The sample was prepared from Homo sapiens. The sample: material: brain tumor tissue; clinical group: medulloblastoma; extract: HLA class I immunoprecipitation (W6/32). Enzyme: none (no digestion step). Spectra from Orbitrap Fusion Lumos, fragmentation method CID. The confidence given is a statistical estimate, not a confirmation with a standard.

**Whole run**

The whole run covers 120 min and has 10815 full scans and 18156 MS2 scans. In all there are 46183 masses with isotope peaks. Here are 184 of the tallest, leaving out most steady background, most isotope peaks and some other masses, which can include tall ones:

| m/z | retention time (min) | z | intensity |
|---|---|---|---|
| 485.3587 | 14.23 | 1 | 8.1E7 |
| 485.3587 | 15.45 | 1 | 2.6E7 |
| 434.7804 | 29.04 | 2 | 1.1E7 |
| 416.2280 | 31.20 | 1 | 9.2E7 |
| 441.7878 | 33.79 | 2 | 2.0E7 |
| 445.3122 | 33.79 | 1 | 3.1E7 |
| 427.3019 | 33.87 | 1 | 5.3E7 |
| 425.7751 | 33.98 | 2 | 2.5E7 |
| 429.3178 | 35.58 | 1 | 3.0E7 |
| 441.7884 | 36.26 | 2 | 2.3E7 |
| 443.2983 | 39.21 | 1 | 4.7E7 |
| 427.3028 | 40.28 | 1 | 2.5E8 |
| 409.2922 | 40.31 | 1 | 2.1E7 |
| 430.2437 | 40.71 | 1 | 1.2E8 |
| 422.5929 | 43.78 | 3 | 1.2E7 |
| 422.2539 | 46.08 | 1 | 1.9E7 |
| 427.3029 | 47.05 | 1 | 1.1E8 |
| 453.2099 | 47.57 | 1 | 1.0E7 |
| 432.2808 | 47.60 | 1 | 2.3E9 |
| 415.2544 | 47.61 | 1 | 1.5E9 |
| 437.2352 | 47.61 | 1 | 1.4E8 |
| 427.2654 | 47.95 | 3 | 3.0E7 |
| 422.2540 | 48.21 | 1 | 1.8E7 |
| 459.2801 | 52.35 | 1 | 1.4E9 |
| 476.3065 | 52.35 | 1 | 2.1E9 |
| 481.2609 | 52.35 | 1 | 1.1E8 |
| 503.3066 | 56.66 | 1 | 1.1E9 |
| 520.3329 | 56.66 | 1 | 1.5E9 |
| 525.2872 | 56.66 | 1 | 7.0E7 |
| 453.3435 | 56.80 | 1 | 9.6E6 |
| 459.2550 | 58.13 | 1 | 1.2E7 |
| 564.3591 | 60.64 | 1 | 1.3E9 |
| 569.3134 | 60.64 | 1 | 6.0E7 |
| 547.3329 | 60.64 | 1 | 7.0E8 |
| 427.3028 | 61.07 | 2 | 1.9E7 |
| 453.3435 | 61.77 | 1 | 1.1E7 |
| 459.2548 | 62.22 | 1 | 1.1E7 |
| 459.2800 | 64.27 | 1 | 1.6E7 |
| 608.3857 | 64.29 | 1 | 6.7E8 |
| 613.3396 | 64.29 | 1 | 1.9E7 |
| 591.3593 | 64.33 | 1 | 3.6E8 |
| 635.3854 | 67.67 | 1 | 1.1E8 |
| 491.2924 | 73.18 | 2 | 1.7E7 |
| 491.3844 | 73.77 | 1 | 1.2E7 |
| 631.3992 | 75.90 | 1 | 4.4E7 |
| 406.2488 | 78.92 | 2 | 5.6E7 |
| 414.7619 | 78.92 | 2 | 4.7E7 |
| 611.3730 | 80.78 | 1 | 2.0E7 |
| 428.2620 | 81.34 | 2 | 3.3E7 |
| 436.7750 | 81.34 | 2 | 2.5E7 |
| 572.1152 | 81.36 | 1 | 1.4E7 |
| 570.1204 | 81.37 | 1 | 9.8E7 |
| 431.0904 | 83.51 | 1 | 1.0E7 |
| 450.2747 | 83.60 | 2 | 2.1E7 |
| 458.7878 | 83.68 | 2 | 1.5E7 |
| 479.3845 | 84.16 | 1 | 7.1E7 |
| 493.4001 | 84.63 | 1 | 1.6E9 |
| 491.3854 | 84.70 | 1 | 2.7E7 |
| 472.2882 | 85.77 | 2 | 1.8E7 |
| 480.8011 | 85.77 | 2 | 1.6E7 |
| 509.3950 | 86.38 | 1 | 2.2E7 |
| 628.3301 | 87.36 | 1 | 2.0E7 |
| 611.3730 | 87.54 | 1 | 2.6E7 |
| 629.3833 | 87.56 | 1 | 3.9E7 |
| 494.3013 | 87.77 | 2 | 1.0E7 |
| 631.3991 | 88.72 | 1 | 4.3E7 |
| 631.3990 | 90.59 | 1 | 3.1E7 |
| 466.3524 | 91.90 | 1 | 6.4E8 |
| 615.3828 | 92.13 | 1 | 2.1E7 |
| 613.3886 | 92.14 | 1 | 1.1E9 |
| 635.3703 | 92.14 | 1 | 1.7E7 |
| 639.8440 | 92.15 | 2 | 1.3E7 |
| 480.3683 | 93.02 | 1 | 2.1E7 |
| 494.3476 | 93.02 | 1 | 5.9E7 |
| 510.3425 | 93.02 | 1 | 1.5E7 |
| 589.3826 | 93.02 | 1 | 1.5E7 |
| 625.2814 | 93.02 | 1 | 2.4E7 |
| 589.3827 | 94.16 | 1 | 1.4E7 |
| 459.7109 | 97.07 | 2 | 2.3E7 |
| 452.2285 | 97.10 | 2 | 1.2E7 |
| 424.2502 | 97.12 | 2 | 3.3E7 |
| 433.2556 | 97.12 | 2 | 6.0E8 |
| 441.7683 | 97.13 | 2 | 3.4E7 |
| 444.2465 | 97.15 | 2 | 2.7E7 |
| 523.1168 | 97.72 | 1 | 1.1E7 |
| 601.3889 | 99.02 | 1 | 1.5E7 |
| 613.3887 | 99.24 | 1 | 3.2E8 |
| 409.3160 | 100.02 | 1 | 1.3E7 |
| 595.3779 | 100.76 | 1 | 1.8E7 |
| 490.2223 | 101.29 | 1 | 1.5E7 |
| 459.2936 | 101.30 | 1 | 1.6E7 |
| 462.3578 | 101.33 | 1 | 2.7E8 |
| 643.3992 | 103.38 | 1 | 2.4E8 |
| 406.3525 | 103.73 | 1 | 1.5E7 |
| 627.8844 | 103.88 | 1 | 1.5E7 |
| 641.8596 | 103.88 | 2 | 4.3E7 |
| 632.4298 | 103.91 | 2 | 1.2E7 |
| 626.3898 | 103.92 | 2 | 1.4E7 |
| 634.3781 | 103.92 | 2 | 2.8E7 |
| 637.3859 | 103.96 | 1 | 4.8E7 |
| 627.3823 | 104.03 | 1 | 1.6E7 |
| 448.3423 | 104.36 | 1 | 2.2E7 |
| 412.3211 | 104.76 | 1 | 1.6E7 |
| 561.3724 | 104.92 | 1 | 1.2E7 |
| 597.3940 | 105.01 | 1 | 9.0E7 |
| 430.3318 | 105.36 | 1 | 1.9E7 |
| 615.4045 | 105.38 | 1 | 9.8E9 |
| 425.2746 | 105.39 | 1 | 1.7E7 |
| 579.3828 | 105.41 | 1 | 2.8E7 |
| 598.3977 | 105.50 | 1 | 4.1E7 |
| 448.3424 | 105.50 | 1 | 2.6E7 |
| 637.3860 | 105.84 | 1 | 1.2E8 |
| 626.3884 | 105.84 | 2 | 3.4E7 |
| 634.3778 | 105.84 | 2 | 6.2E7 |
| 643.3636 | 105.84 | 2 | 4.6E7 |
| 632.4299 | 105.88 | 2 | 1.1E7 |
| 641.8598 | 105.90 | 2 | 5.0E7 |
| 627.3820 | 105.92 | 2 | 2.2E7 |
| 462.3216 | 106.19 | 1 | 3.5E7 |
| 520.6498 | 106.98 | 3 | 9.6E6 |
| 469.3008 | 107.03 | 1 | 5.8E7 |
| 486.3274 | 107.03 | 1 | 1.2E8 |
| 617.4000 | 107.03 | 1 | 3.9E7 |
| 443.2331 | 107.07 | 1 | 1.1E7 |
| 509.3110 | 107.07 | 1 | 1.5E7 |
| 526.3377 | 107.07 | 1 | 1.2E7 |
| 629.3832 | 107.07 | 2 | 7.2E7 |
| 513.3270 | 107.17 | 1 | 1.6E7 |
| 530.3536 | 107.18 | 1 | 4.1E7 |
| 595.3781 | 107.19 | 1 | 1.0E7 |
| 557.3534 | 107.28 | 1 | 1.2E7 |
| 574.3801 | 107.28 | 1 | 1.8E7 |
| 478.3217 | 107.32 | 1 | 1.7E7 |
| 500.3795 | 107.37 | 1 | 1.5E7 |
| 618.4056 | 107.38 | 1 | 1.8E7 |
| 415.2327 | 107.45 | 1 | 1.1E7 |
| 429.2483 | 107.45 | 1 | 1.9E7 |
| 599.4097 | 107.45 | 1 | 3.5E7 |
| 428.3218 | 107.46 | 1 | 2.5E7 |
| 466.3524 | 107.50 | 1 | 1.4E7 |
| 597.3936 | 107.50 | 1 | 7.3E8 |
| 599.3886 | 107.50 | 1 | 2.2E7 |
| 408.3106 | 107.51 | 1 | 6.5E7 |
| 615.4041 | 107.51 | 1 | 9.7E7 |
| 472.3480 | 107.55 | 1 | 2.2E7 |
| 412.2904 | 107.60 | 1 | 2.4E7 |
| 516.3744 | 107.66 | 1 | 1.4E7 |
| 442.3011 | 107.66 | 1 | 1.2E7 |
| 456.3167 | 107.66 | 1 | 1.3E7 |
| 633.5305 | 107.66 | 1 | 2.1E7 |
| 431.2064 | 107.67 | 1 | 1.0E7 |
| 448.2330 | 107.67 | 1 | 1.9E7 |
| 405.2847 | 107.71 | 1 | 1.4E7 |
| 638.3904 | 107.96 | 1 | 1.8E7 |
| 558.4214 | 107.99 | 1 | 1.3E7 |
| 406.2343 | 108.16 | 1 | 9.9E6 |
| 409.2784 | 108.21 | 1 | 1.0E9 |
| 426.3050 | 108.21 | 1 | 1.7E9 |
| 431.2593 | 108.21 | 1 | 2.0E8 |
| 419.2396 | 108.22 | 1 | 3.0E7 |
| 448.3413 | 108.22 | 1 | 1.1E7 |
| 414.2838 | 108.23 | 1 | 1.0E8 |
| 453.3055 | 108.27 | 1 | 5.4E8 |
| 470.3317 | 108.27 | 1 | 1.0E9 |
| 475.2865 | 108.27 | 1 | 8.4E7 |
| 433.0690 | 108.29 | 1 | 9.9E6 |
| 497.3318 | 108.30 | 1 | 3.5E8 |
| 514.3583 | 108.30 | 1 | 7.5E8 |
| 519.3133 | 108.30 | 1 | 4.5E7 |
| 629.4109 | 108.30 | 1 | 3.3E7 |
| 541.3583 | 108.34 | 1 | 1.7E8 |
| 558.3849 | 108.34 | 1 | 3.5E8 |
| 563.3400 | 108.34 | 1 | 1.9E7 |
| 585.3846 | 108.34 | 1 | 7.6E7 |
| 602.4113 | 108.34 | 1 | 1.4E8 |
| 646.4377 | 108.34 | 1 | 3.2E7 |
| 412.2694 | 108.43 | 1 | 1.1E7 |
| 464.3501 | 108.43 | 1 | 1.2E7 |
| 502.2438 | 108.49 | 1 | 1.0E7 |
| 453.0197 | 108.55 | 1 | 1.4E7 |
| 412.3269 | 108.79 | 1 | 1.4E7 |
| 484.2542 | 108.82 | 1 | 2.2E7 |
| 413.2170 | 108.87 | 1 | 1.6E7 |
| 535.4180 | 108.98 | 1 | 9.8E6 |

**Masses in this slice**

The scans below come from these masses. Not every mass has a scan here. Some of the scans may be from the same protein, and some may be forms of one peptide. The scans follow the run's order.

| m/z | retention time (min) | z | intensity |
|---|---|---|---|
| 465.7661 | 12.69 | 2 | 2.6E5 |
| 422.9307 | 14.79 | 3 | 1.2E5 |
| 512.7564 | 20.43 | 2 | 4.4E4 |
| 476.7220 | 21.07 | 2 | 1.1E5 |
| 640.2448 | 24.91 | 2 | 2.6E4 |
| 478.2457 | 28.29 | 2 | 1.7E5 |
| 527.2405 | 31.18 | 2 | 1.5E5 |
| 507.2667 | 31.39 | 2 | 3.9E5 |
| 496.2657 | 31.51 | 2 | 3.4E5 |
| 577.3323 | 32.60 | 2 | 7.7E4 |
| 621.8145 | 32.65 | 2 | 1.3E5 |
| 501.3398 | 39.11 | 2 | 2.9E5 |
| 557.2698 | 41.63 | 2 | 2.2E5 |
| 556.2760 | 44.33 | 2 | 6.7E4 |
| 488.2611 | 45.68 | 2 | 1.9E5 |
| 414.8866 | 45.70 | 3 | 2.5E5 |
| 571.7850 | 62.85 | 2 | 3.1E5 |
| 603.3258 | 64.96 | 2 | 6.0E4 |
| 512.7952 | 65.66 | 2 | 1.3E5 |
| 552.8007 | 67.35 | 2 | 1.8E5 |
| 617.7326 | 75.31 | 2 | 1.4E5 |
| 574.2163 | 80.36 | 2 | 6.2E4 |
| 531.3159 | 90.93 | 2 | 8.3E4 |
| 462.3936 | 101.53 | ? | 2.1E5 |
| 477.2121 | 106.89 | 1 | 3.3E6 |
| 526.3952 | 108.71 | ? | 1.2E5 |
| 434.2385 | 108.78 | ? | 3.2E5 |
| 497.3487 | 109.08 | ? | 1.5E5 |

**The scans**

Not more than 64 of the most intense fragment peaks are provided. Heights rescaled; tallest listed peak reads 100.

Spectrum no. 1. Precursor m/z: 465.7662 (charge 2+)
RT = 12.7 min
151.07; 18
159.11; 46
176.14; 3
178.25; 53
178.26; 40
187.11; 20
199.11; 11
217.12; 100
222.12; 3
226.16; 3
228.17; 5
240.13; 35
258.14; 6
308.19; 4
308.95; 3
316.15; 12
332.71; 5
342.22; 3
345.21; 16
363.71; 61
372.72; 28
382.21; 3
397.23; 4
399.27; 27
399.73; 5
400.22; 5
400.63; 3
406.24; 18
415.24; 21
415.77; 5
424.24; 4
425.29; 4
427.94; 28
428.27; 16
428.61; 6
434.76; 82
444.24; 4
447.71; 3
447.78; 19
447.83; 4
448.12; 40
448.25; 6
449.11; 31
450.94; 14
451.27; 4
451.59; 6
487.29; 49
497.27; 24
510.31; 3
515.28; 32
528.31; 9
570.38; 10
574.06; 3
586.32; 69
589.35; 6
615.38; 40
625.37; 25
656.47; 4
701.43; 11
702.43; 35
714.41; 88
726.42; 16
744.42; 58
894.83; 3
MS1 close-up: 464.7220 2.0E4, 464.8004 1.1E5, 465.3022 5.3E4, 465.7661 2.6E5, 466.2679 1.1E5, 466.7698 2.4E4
Best match: SVEKAAKPT
P(correct): 99%
Ions assigned: 159.11 a2, 187.11 b2, 199.11 y2-H2O, 217.12 y2, 226.16 internal KP, 258.14 b5^2+, 308.19 y6^2+, 316.15 b3, 345.21 y3, 363.71 y7-H2O^2+, 372.72 y7^2+, 397.23 b8-H2O^2+, 399.27 internal KAAK, 400.22 internal EKAA, 406.24 b8^2+, 444.24 b4, 487.29 y5, 497.27 b5-H2O, 515.28 b5, 586.32 b6, 615.38 y6, 714.41 b7, 726.42 y7-H2O, 744.42 y7

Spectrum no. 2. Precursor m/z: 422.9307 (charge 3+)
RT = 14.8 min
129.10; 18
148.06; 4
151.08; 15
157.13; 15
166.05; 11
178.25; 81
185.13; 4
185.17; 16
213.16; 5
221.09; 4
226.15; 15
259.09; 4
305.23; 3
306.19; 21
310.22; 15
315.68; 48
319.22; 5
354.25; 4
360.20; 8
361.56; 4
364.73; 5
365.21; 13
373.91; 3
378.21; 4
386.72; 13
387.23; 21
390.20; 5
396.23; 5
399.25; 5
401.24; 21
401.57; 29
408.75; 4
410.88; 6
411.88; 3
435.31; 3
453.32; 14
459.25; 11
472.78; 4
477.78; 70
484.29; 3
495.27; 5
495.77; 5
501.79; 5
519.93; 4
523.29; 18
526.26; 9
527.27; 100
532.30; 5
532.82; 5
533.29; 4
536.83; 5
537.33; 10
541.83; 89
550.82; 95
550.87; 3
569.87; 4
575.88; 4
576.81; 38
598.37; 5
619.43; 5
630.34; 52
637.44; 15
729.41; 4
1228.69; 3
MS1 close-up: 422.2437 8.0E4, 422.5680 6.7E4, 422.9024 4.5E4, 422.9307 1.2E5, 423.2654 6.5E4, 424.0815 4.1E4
Best match: ALKPKVPKKEE
P(correct): 99%
Ions assigned: 148.06 y1, 157.13 a2, 185.13 b2, 259.09 y2-H2O, 310.22 b6-H2O^2+, 315.68 y5^2+, 319.22 b6^2+, 354.25 internal KPK, 361.56 y9^3+, 365.21 y6^2+, 399.25 y10^3+, 453.32 internal KPKV, 477.78 y8^2+, 532.82 y9-H2O^2+, 533.29 y4, 541.83 y9^2+, 598.37 y10^2+, 619.43 b6-H2O, 630.34 y5, 637.44 b6, 729.41 y6

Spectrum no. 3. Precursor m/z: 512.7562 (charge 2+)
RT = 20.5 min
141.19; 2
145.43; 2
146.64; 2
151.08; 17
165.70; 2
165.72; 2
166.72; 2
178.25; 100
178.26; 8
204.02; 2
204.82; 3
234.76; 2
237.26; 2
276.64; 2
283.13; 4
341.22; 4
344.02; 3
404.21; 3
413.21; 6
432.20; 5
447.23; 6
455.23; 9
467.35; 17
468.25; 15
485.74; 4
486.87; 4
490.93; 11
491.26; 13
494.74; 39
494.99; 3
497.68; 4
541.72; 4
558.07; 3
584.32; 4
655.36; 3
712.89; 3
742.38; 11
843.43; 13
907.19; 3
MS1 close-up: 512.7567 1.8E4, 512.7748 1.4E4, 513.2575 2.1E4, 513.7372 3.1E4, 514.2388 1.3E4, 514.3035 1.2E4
Best match: TRTPQASTY
P(correct): 90%
Ions assigned: 283.13 y2, 413.21 b8-H2O^2+, 584.32 b5, 655.36 b6, 742.38 b7, 843.43 b8

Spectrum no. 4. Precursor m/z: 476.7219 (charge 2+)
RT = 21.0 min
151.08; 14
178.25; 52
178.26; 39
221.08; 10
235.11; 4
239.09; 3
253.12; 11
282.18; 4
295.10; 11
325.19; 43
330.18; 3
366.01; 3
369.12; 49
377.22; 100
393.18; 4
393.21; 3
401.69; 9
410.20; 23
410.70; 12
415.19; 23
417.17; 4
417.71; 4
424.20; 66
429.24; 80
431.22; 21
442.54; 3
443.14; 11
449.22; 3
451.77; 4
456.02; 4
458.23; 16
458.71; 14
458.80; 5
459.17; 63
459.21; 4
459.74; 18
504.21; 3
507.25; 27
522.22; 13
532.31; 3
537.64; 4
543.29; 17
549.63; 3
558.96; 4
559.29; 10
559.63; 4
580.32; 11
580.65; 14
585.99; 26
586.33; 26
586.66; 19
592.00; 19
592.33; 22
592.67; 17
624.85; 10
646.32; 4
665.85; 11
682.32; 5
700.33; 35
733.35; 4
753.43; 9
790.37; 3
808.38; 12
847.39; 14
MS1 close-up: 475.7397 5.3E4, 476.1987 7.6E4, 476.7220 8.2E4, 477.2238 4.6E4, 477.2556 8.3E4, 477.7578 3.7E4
Best match: SGGKTPGDFS
P(correct): 90%
Ions assigned: 235.11 y2-H2O, 253.12 y2, 330.18 b4, 415.19 b9-H2O^2+, 424.20 b9^2+, 431.22 b5, 504.21 y5-H2O, 522.22 y5, 682.32 b8-H2O, 700.33 b8, 733.35 y7-H2O, 790.37 y8-H2O, 808.38 y8, 847.39 b9

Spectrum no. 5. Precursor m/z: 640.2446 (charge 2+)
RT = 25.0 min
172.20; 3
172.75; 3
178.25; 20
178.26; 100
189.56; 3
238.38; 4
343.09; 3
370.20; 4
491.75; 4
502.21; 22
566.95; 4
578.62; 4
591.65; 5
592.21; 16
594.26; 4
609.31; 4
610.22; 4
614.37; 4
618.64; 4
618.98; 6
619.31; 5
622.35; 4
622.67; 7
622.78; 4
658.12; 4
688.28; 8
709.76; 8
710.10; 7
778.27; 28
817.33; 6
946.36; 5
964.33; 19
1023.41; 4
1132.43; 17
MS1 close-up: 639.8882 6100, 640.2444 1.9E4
Best match: SVEGEGEEEGEE
P(correct): 99%
Ions assigned: 502.21 b5, 592.21 y5, 688.28 b7, 778.27 y7, 817.33 b8, 946.36 b9, 964.33 y9, 1132.43 b11

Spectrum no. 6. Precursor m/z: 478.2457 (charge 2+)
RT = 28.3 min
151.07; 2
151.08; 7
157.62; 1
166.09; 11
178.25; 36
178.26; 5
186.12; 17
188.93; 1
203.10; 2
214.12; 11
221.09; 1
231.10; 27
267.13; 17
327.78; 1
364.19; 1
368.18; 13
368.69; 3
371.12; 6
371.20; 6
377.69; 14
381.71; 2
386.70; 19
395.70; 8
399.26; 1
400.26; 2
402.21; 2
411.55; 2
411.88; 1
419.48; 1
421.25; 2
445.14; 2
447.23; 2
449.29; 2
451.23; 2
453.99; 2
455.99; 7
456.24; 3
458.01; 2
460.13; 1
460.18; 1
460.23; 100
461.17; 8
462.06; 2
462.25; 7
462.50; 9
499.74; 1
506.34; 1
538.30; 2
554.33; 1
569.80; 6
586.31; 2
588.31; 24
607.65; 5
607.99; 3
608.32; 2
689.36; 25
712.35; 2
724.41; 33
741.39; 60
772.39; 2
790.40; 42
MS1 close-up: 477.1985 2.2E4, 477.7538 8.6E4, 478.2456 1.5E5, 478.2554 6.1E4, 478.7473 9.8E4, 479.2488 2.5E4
Best match: SRASSVTTF
P(correct): 99%
Ions assigned: 166.09 y1, 267.13 y2, 368.18 y3, 386.70 b8-H2O^2+, 395.70 b8^2+, 402.21 b4, 588.31 b6, 689.36 b7, 712.35 y7, 772.39 b8-H2O, 790.40 b8

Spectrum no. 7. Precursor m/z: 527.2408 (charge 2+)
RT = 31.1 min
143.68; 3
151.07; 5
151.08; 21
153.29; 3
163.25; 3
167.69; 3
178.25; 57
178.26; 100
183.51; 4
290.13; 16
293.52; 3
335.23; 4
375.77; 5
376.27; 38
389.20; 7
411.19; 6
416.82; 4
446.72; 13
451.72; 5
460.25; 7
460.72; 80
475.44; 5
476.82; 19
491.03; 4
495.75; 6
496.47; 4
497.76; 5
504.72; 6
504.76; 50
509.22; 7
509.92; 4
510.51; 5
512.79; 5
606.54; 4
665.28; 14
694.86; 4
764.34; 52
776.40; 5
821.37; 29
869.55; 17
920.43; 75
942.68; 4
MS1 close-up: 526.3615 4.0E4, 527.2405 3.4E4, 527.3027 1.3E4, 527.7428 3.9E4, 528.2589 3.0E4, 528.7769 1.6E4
Best match: KDYEEVGVD
P(correct): 98%
Ions assigned: 290.13 y3, 389.20 y4, 411.19 b7^2+, 451.72 b8-H2O^2+, 460.72 b8^2+, 665.28 b5, 764.34 b6, 821.37 b7, 920.43 b8

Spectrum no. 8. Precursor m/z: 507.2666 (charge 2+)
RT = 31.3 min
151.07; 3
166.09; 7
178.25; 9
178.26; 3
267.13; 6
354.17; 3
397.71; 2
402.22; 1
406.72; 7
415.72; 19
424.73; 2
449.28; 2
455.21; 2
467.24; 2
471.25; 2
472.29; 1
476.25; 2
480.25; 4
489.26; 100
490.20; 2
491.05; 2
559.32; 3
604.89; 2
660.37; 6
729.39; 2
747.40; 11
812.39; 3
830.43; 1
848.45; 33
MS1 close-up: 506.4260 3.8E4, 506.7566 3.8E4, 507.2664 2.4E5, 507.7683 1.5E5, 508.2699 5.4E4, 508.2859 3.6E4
Best match: RLTTSTSTF
P(correct): 99%
Ions assigned: 166.09 y1, 267.13 y2, 354.17 y3, 415.72 b8-H2O^2+, 424.73 b8^2+, 455.21 y4, 472.29 b4, 559.32 b5, 660.37 b6, 729.39 b7-H2O, 747.40 b7, 830.43 b8-H2O, 848.45 b8

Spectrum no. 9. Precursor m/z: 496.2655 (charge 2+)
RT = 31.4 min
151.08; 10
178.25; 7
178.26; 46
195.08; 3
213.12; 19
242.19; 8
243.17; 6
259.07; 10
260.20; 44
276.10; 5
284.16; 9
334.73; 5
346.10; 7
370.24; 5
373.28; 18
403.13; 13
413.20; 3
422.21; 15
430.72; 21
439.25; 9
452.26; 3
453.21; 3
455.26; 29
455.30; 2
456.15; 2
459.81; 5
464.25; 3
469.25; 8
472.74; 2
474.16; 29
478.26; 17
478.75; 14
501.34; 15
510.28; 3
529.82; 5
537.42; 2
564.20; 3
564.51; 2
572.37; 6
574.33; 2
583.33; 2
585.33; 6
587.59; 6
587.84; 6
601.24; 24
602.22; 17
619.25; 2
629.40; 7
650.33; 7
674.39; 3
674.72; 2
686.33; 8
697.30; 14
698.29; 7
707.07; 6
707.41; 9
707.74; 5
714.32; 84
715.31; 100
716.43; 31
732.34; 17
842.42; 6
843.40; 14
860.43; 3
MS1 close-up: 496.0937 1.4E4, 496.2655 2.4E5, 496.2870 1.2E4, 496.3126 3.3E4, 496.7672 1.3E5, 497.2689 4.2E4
Best match: QM[+15.9949]SGAQIKI
P(correct): 99%
Ions assigned: 242.19 y2-H2O, 243.17 y2-NH3, 259.07 b2-NH3, 260.20 y2, 276.10 b2, 346.10 b3-NH3, 370.24 internal QIK, 373.28 y3, 403.13 b4-NH3, 422.21 b8-NH3^2+, 430.72 b8^2+, 474.16 b5-NH3, 501.34 y4, 572.37 y5, 601.24 b6-H2O, 602.22 b6-NH3, 619.25 b6, 629.40 y6, 714.32 b7-H2O, 715.31 b7-NH3, 716.43 y7, 732.34 b7, 842.42 b8-H2O, 843.40 b8-NH3, 860.43 b8

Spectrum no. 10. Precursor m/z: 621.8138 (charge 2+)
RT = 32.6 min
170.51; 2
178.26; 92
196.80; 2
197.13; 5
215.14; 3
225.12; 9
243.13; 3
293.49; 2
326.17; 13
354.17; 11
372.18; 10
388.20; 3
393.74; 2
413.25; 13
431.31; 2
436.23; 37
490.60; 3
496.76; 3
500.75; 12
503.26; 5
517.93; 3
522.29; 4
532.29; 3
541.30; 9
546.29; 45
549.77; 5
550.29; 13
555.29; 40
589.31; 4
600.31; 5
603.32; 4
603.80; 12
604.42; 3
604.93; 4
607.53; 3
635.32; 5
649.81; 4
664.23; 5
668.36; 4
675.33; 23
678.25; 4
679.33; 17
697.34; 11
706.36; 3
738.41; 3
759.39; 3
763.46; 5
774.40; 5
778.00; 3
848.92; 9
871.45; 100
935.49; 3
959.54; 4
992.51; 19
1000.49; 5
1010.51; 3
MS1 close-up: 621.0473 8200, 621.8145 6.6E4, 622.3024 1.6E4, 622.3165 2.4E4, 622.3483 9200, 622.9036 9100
Best match: ELEPVEKQGVD
P(correct): 99%
Ions assigned: 197.13 internal PV, 215.14 a2, 225.12 b2-H2O, 243.13 b2, 326.17 internal EPV, 354.17 b3-H2O, 372.18 b3, 413.25 internal KQGV, 436.23 y8^2+, 496.76 b9-H2O^2+, 500.75 y9^2+, 546.29 y5, 550.29 b5-H2O, 555.29 b10^2+, 675.33 y6, 679.33 b6-H2O, 697.34 b6, 774.40 y7, 871.45 y8, 935.49 b8-H2O, 992.51 b9-H2O, 1000.49 y9, 1010.51 b9

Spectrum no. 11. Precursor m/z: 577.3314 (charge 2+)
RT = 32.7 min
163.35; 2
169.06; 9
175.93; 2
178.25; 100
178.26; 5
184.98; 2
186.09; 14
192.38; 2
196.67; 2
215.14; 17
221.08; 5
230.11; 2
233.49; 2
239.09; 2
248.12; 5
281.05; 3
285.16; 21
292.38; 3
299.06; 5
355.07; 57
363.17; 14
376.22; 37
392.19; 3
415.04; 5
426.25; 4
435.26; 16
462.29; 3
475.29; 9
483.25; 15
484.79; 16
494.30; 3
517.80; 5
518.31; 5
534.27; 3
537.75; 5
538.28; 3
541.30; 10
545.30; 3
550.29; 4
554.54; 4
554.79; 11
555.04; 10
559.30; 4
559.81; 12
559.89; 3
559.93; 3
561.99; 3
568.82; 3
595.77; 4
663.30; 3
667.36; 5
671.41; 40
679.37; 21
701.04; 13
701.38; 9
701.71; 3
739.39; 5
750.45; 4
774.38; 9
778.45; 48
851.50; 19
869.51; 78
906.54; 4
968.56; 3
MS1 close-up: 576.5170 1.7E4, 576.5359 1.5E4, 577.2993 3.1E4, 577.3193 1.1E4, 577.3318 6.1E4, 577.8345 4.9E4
Best match: GQVPTPVVKQT
P(correct): 99%
Ions assigned: 169.06 b2-NH3, 186.09 b2, 230.11 y2-H2O, 248.12 y2, 285.16 b3, 376.22 y3, 426.25 y8-H2O^2+, 435.26 y8^2+, 475.29 y4, 483.25 b5, 484.79 y9^2+, 494.30 internal PTPVV, 517.80 b10^2+, 518.31 b10^2+ 13C, 568.82 parent-NH3^2+, 671.41 y6, 679.37 b7, 750.45 a8, 778.45 b8, 851.50 y8-H2O, 869.51 y8, 906.54 b9

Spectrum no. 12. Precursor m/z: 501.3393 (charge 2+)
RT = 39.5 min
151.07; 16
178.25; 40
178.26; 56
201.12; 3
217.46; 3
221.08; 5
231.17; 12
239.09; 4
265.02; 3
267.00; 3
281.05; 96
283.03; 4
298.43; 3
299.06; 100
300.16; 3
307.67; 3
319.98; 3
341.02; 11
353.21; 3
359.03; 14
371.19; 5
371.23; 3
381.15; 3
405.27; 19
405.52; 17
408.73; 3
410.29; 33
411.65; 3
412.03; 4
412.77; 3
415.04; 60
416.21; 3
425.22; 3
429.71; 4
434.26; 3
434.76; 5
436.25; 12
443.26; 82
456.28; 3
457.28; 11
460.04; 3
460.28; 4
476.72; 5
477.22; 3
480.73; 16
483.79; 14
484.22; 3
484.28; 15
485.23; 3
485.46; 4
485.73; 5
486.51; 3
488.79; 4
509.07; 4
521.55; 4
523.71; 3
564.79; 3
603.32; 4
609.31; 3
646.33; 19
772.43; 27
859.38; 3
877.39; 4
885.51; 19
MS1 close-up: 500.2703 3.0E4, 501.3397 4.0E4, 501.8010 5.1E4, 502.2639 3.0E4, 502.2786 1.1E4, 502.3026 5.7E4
Best match: not identified

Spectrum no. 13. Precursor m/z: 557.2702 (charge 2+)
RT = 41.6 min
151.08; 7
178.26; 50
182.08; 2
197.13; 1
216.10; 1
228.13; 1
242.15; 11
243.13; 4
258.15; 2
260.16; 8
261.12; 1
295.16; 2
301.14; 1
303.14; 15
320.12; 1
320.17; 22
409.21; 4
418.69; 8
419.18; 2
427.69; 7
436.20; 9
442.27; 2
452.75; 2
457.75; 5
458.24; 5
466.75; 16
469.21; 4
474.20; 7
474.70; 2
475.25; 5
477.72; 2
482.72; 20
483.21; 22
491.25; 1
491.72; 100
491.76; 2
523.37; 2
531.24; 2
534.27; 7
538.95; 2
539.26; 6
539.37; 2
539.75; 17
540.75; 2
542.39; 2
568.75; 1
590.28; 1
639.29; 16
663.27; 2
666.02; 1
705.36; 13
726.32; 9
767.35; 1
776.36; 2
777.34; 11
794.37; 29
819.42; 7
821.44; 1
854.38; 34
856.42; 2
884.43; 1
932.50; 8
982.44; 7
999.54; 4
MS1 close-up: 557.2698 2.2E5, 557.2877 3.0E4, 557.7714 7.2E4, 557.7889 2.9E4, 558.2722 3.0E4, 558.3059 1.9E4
Best match: YRFGDSQQL
P(correct): 99%
Ions assigned: 216.10 internal SQ, 242.15 y2-H2O, 243.13 y2-NH3, 260.16 y2, 303.14 b2-NH3, 320.12 internal FGD, 320.17 b2, 418.69 b7-H2O^2+, 427.69 b7^2+, 475.25 y4, 482.72 b8-H2O^2+, 483.21 b8-NH3^2+, 491.72 b8^2+, 590.28 y5, 639.29 b5, 726.32 b6, 776.36 y7-H2O, 777.34 y7-NH3, 794.37 y7, 854.38 b7, 982.44 b8
Another precursor seems to contribute: TRYQGVNLY (2+, m/z 557.29): 182.08 y1, 258.15 b2, 295.16 y2, 409.21 y3, 705.36 b6, 856.42 y7, 932.50 b8

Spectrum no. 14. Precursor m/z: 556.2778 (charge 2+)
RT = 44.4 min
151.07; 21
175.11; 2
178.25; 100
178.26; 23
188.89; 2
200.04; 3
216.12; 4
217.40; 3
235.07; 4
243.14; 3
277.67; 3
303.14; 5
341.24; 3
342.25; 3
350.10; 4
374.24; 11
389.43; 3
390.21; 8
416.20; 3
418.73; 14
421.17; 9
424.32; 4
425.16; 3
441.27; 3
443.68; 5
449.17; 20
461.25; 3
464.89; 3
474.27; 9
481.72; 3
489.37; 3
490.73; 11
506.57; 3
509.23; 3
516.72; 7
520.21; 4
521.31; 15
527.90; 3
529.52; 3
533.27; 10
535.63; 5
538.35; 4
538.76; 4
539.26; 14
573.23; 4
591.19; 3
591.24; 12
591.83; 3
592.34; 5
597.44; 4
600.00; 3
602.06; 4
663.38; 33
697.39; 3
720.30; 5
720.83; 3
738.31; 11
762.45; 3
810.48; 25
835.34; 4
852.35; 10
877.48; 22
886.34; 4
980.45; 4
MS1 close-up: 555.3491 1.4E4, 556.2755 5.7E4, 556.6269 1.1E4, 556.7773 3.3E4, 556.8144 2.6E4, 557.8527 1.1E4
Best match: SM[+15.9949]DVAAFNKI
P(correct): 99%
Ions assigned: 235.07 b2, 350.10 b3, 374.24 y3, 390.21 internal FNK, 421.17 a4, 449.17 b4, 481.72 b9-H2O^2+, 490.73 b9^2+, 520.21 b5, 521.31 y4, 573.23 b6-H2O, 591.24 b6, 592.34 y5, 663.38 y6, 720.30 b7-H2O, 738.31 b7, 762.45 y7, 852.35 b8, 877.48 y8, 980.45 b9

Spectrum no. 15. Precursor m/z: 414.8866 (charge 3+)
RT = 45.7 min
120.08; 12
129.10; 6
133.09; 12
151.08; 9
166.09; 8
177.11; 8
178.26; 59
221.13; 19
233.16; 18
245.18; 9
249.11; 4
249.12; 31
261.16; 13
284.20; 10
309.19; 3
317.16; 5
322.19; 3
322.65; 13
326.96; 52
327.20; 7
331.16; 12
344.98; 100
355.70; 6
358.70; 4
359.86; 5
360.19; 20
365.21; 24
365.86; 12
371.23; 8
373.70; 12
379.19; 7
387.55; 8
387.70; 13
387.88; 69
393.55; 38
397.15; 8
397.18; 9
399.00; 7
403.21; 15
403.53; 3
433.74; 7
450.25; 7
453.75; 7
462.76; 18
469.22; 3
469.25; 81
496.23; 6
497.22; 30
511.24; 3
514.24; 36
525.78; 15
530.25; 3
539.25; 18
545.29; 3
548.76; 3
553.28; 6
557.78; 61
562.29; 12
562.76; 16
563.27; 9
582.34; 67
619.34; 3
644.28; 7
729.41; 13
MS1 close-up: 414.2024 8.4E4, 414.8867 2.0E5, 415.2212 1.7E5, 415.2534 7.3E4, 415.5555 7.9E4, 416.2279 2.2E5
Best match: KTM[+15.9949]HFLFRF
P(correct): 99%
Ions assigned: 120.08 imm F, 166.09 y1, 249.11 b4-NH3^2+, 322.19 y2, 322.65 b5-NH3^2+, 331.16 b5^2+, 365.21 y5^2+, 379.19 b6-NH3^2+, 387.70 b6^2+, 393.55 parent-CH4SO^3+, 433.74 y6^2+, 450.25 b4-CH4SO, 469.25 y3, 496.23 b4-H2O, 497.22 b4-NH3, 514.24 b4, 525.78 y8-CH4SO^2+, 557.78 y8^2+, 582.34 y4, 644.28 b5-NH3, 729.41 y5

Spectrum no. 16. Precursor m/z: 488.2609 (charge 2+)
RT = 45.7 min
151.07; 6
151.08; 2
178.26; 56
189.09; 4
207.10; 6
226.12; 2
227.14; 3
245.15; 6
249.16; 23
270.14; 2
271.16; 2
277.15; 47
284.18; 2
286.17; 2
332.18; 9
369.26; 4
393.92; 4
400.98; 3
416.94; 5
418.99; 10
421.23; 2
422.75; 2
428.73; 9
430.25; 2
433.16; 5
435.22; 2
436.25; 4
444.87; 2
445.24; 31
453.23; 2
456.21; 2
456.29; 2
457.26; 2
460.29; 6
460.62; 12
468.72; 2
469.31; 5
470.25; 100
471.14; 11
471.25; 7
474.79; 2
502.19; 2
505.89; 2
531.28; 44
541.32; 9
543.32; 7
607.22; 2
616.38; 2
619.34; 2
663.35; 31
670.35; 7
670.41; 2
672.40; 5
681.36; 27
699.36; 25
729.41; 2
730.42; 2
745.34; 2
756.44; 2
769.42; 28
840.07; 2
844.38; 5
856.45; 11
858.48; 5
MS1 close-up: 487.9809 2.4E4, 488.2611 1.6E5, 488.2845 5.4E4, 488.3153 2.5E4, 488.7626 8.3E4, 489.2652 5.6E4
Best match: IYPAPQVST
P(correct): 99%
Ions assigned: 189.09 y2-H2O, 207.10 y2, 249.16 a2, 277.15 b2, 445.24 b4, 531.28 y5, 670.35 b6, 681.36 y7-H2O, 699.36 y7, 769.42 b7, 856.45 b8

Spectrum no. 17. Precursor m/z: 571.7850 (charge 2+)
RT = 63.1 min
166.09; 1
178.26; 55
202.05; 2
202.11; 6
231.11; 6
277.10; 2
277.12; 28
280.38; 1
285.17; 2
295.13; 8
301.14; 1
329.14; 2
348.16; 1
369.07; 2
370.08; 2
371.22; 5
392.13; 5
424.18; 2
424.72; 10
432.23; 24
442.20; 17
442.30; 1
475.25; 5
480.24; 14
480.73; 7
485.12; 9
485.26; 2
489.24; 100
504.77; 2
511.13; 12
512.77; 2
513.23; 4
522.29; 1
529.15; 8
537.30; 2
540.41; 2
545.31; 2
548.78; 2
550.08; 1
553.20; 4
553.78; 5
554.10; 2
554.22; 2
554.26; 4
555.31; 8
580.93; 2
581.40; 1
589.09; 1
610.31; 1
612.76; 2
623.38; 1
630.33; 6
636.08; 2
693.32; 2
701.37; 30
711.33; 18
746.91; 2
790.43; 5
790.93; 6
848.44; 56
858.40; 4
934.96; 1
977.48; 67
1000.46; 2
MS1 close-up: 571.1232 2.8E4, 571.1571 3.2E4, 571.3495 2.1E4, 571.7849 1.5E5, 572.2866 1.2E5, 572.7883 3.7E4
Best match: RQFPTAFEF
P(correct): 99%
Ions assigned: 166.09 y1, 277.12 y2-H2O, 285.17 b2, 295.13 y2, 348.16 internal AFE, 424.18 y3-H2O, 424.72 b7^2+, 432.23 b3, 442.20 y3, 480.24 b8-H2O^2+, 480.73 b8-NH3^2+, 489.24 b8^2+, 513.23 y4, 630.33 b5, 693.32 y6-H2O, 701.37 b6, 711.33 y6, 848.44 b7, 858.40 y7, 977.48 b8

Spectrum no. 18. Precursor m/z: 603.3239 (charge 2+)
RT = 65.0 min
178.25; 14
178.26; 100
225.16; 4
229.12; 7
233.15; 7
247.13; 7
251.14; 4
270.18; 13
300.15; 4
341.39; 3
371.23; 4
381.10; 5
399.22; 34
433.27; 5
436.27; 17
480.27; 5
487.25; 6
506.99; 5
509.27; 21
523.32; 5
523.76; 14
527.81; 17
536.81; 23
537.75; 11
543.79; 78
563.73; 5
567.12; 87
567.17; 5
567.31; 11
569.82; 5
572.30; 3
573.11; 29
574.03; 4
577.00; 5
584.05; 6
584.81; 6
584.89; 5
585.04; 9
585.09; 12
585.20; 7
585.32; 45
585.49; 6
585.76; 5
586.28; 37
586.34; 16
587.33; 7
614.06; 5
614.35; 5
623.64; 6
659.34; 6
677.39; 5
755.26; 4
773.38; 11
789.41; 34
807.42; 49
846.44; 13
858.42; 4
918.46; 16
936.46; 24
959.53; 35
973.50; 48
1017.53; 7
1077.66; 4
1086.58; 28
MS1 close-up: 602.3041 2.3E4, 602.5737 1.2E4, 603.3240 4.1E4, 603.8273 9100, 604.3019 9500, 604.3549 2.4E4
Best match: AVVEPYNSILT
P(correct): 99%
Ions assigned: 233.15 y2, 270.18 b3, 371.23 a4, 399.22 b4, 433.27 y4, 659.34 b6, 773.38 b7, 789.41 y7-H2O, 807.42 y7, 918.46 y8-H2O, 936.46 y8, 973.50 b9, 1017.53 y9-H2O, 1086.58 b10

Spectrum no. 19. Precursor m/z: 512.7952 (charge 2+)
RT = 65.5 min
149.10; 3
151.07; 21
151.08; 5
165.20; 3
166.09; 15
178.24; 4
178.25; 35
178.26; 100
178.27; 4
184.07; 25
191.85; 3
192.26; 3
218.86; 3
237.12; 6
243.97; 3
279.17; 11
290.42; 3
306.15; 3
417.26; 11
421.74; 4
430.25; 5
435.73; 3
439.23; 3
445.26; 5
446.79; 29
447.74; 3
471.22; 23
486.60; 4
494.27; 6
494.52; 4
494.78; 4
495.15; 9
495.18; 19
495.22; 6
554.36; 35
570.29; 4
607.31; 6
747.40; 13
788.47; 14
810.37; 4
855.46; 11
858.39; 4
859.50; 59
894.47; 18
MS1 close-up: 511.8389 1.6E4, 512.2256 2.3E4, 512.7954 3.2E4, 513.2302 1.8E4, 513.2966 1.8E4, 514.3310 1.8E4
Best match: KVLNVSFAF
P(correct): 95%
Ions assigned: 166.09 y1, 237.12 y2, 306.15 internal SFA, 421.74 b8-NH3^2+, 430.25 b8^2+, 471.22 y4, 554.36 b5, 570.29 y5, 788.47 b7, 859.50 b8

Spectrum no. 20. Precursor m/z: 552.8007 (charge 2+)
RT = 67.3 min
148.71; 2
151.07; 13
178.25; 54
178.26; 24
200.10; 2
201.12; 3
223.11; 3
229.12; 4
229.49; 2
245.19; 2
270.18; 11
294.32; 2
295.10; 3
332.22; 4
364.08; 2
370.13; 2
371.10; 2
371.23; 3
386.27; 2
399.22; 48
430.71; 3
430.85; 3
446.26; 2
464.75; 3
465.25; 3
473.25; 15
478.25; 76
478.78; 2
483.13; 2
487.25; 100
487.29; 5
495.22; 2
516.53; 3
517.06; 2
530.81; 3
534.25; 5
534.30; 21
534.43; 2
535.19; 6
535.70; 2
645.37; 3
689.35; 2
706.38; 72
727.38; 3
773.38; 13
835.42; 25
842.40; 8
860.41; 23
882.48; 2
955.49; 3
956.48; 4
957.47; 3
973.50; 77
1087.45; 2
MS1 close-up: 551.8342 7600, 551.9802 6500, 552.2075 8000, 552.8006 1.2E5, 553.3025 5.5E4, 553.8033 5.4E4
Against scan 18, this peptide measures about 101.05 Da lighter. Shared peaks include that scan's b3, b4, b7 and b9. Shifted by that mass: scan 18's y4 to 332.22 (y3 here), y7 to 706.38 (y6 here), y8 to 835.42 (y7 here).
Best match: AVVEPYNSIL
P(correct): 99%
Ions assigned: 201.12 internal SI, 229.12 internal VE, 245.19 y2, 270.18 b3, 332.22 y3, 371.23 a4, 399.22 b4, 446.26 y4, 689.35 y6-NH3, 706.38 y6, 773.38 b7, 835.42 y7, 842.40 b8-H2O, 860.41 b8, 955.49 b9-H2O, 956.48 b9-NH3, 973.50 b9

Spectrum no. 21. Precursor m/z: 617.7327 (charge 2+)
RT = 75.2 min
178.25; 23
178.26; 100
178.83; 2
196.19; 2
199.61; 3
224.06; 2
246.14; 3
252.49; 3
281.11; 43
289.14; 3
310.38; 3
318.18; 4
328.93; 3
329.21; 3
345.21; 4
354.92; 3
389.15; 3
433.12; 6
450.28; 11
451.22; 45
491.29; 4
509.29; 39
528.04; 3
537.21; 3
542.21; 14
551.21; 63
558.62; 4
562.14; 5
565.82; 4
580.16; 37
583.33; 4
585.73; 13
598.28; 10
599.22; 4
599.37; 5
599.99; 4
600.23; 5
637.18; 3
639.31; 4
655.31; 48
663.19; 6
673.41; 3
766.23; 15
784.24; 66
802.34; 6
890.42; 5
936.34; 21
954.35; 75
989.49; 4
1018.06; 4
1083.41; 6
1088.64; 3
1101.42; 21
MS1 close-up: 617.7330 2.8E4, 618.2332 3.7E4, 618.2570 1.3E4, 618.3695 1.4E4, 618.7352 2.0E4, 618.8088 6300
Best match: SDDDM[+15.9949]GFGLFD
P(correct): 99%
Ions assigned: 281.11 y2, 318.18 internal FGL, 433.12 b4, 451.22 y4, 562.14 b5-H2O, 580.16 b5, 585.73 parent-CH4SO^2+, 598.28 y5, 637.18 b6, 655.31 y6, 766.23 b7-H2O, 784.24 b7, 802.34 y7, 936.34 b9-H2O, 954.35 b9, 1083.41 b10-H2O, 1101.42 b10

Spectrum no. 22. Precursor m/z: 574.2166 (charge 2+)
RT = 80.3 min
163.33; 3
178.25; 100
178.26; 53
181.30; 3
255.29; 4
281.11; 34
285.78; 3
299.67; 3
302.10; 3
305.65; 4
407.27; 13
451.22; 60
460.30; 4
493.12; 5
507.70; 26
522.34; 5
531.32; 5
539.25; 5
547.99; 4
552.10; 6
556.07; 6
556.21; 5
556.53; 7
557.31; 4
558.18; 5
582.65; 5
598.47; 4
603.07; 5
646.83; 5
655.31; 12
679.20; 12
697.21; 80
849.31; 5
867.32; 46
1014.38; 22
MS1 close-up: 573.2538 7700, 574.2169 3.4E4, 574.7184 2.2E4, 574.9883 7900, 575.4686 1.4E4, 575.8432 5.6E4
Against scan 21, the neutral mass is about 87.03 Da lighter. Recurring here: scan 21's y2, y4 and y6. Shifted by that mass: scan 21's b5 to 493.12 (b4 here), b7 to 697.21 (b6 here), b9 to 867.32 (b8 here), b10 to 1014.38 (b9 here).
Best match: DDDM[+15.9949]GFGLFD
P(correct): 90%
Ions assigned: 281.11 y2, 451.22 y4, 493.12 b4, 655.31 y6, 679.20 b6-H2O, 697.21 b6, 849.31 b8-H2O, 867.32 b8, 1014.38 b9

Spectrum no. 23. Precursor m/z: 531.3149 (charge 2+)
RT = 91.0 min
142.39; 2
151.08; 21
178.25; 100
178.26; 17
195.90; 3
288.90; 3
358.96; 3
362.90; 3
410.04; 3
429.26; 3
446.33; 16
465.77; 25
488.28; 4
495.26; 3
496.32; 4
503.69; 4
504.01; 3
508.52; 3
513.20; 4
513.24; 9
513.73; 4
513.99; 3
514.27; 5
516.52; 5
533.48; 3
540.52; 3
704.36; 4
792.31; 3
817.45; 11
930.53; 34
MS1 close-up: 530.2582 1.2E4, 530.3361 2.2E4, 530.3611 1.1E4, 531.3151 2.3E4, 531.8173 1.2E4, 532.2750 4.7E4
Best match: no confident match

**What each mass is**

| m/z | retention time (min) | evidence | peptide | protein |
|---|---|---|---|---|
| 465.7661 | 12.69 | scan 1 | SVEKAAKPT | MAP1B |
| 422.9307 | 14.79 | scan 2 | ALKPKVPKKEE | MAP1B |
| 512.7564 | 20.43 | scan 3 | TRTPQASTY | MAP1B |
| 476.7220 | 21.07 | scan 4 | SGGKTPGDFS | MAP1B |
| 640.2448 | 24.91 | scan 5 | SVEGEGEEEGEE | TUBA1A (or a close relative) |
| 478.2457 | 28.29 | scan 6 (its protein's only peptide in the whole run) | SRASSVTTF | CRIP2 (rests on one peptide) |
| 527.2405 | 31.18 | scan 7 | KDYEEVGVD | TUBA1A (or a close relative) |
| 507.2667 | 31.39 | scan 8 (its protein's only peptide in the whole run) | RLTTSTSTF | BNIP3 (rests on one peptide) |
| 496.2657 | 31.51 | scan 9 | QM[+15.9949]SGAQIKI | PCBP1 (or a close relative) |
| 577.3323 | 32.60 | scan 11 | GQVPTPVVKQT | MAP1B |
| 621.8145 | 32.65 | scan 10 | ELEPVEKQGVD | MAP1B |
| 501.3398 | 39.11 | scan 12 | unknown | - |
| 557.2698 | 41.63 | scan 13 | YRFGDSQQL | MACF1 |
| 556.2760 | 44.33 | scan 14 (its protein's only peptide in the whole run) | SM[+15.9949]DVAAFNKI | EEF1B2 (rests on one peptide) |
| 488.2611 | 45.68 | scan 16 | IYPAPQVST | TUBA1A (or a close relative) |
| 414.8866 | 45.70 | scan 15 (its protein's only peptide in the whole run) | KTM[+15.9949]HFLFRF | FKBP7 (rests on one peptide) |
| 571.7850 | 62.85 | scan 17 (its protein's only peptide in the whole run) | RQFPTAFEF | MTMR2 (rests on one peptide) |
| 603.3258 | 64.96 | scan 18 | AVVEPYNSILT | TUBA1A (or a close relative) |
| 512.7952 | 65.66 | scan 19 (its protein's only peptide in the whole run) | KVLNVSFAF | PARVA (rests on one peptide) |
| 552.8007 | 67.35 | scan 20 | AVVEPYNSIL | TUBA1A (or a close relative) |
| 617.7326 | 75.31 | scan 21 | SDDDM[+15.9949]GFGLFD | RPLP2 (or a close relative) |
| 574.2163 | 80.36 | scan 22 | DDDM[+15.9949]GFGLFD | RPLP2 (or a close relative) |
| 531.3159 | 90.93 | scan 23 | unknown | - |
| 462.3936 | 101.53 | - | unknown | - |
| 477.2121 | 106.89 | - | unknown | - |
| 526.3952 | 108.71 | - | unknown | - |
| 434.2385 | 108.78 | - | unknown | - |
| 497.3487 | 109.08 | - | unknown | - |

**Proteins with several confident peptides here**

- Scans 1, 2, 3, 4, 10 and 11: 6 peptides of Microtubule-associated protein 1B (MAP1B, P46821). These scans cover residues 523-533, 754-764, 911-921, 1860-1869, 2049-2057 and 2295-2303 of its 2468 residues.
- Scans 5, 7, 16, 18 and 20: 5 peptides of Tubulin alpha-1A chain (TUBA1A, Q71U36). These scans cover residues 171-190 and 430-450 of its 451 residues. Each could also come from a close relative.
- Scans 21 and 22: 2 peptides of Large ribosomal subunit protein P2 (RPLP2, P05387). These scans cover residues 105-115 of its 115 residues. Each could also come from a close relative.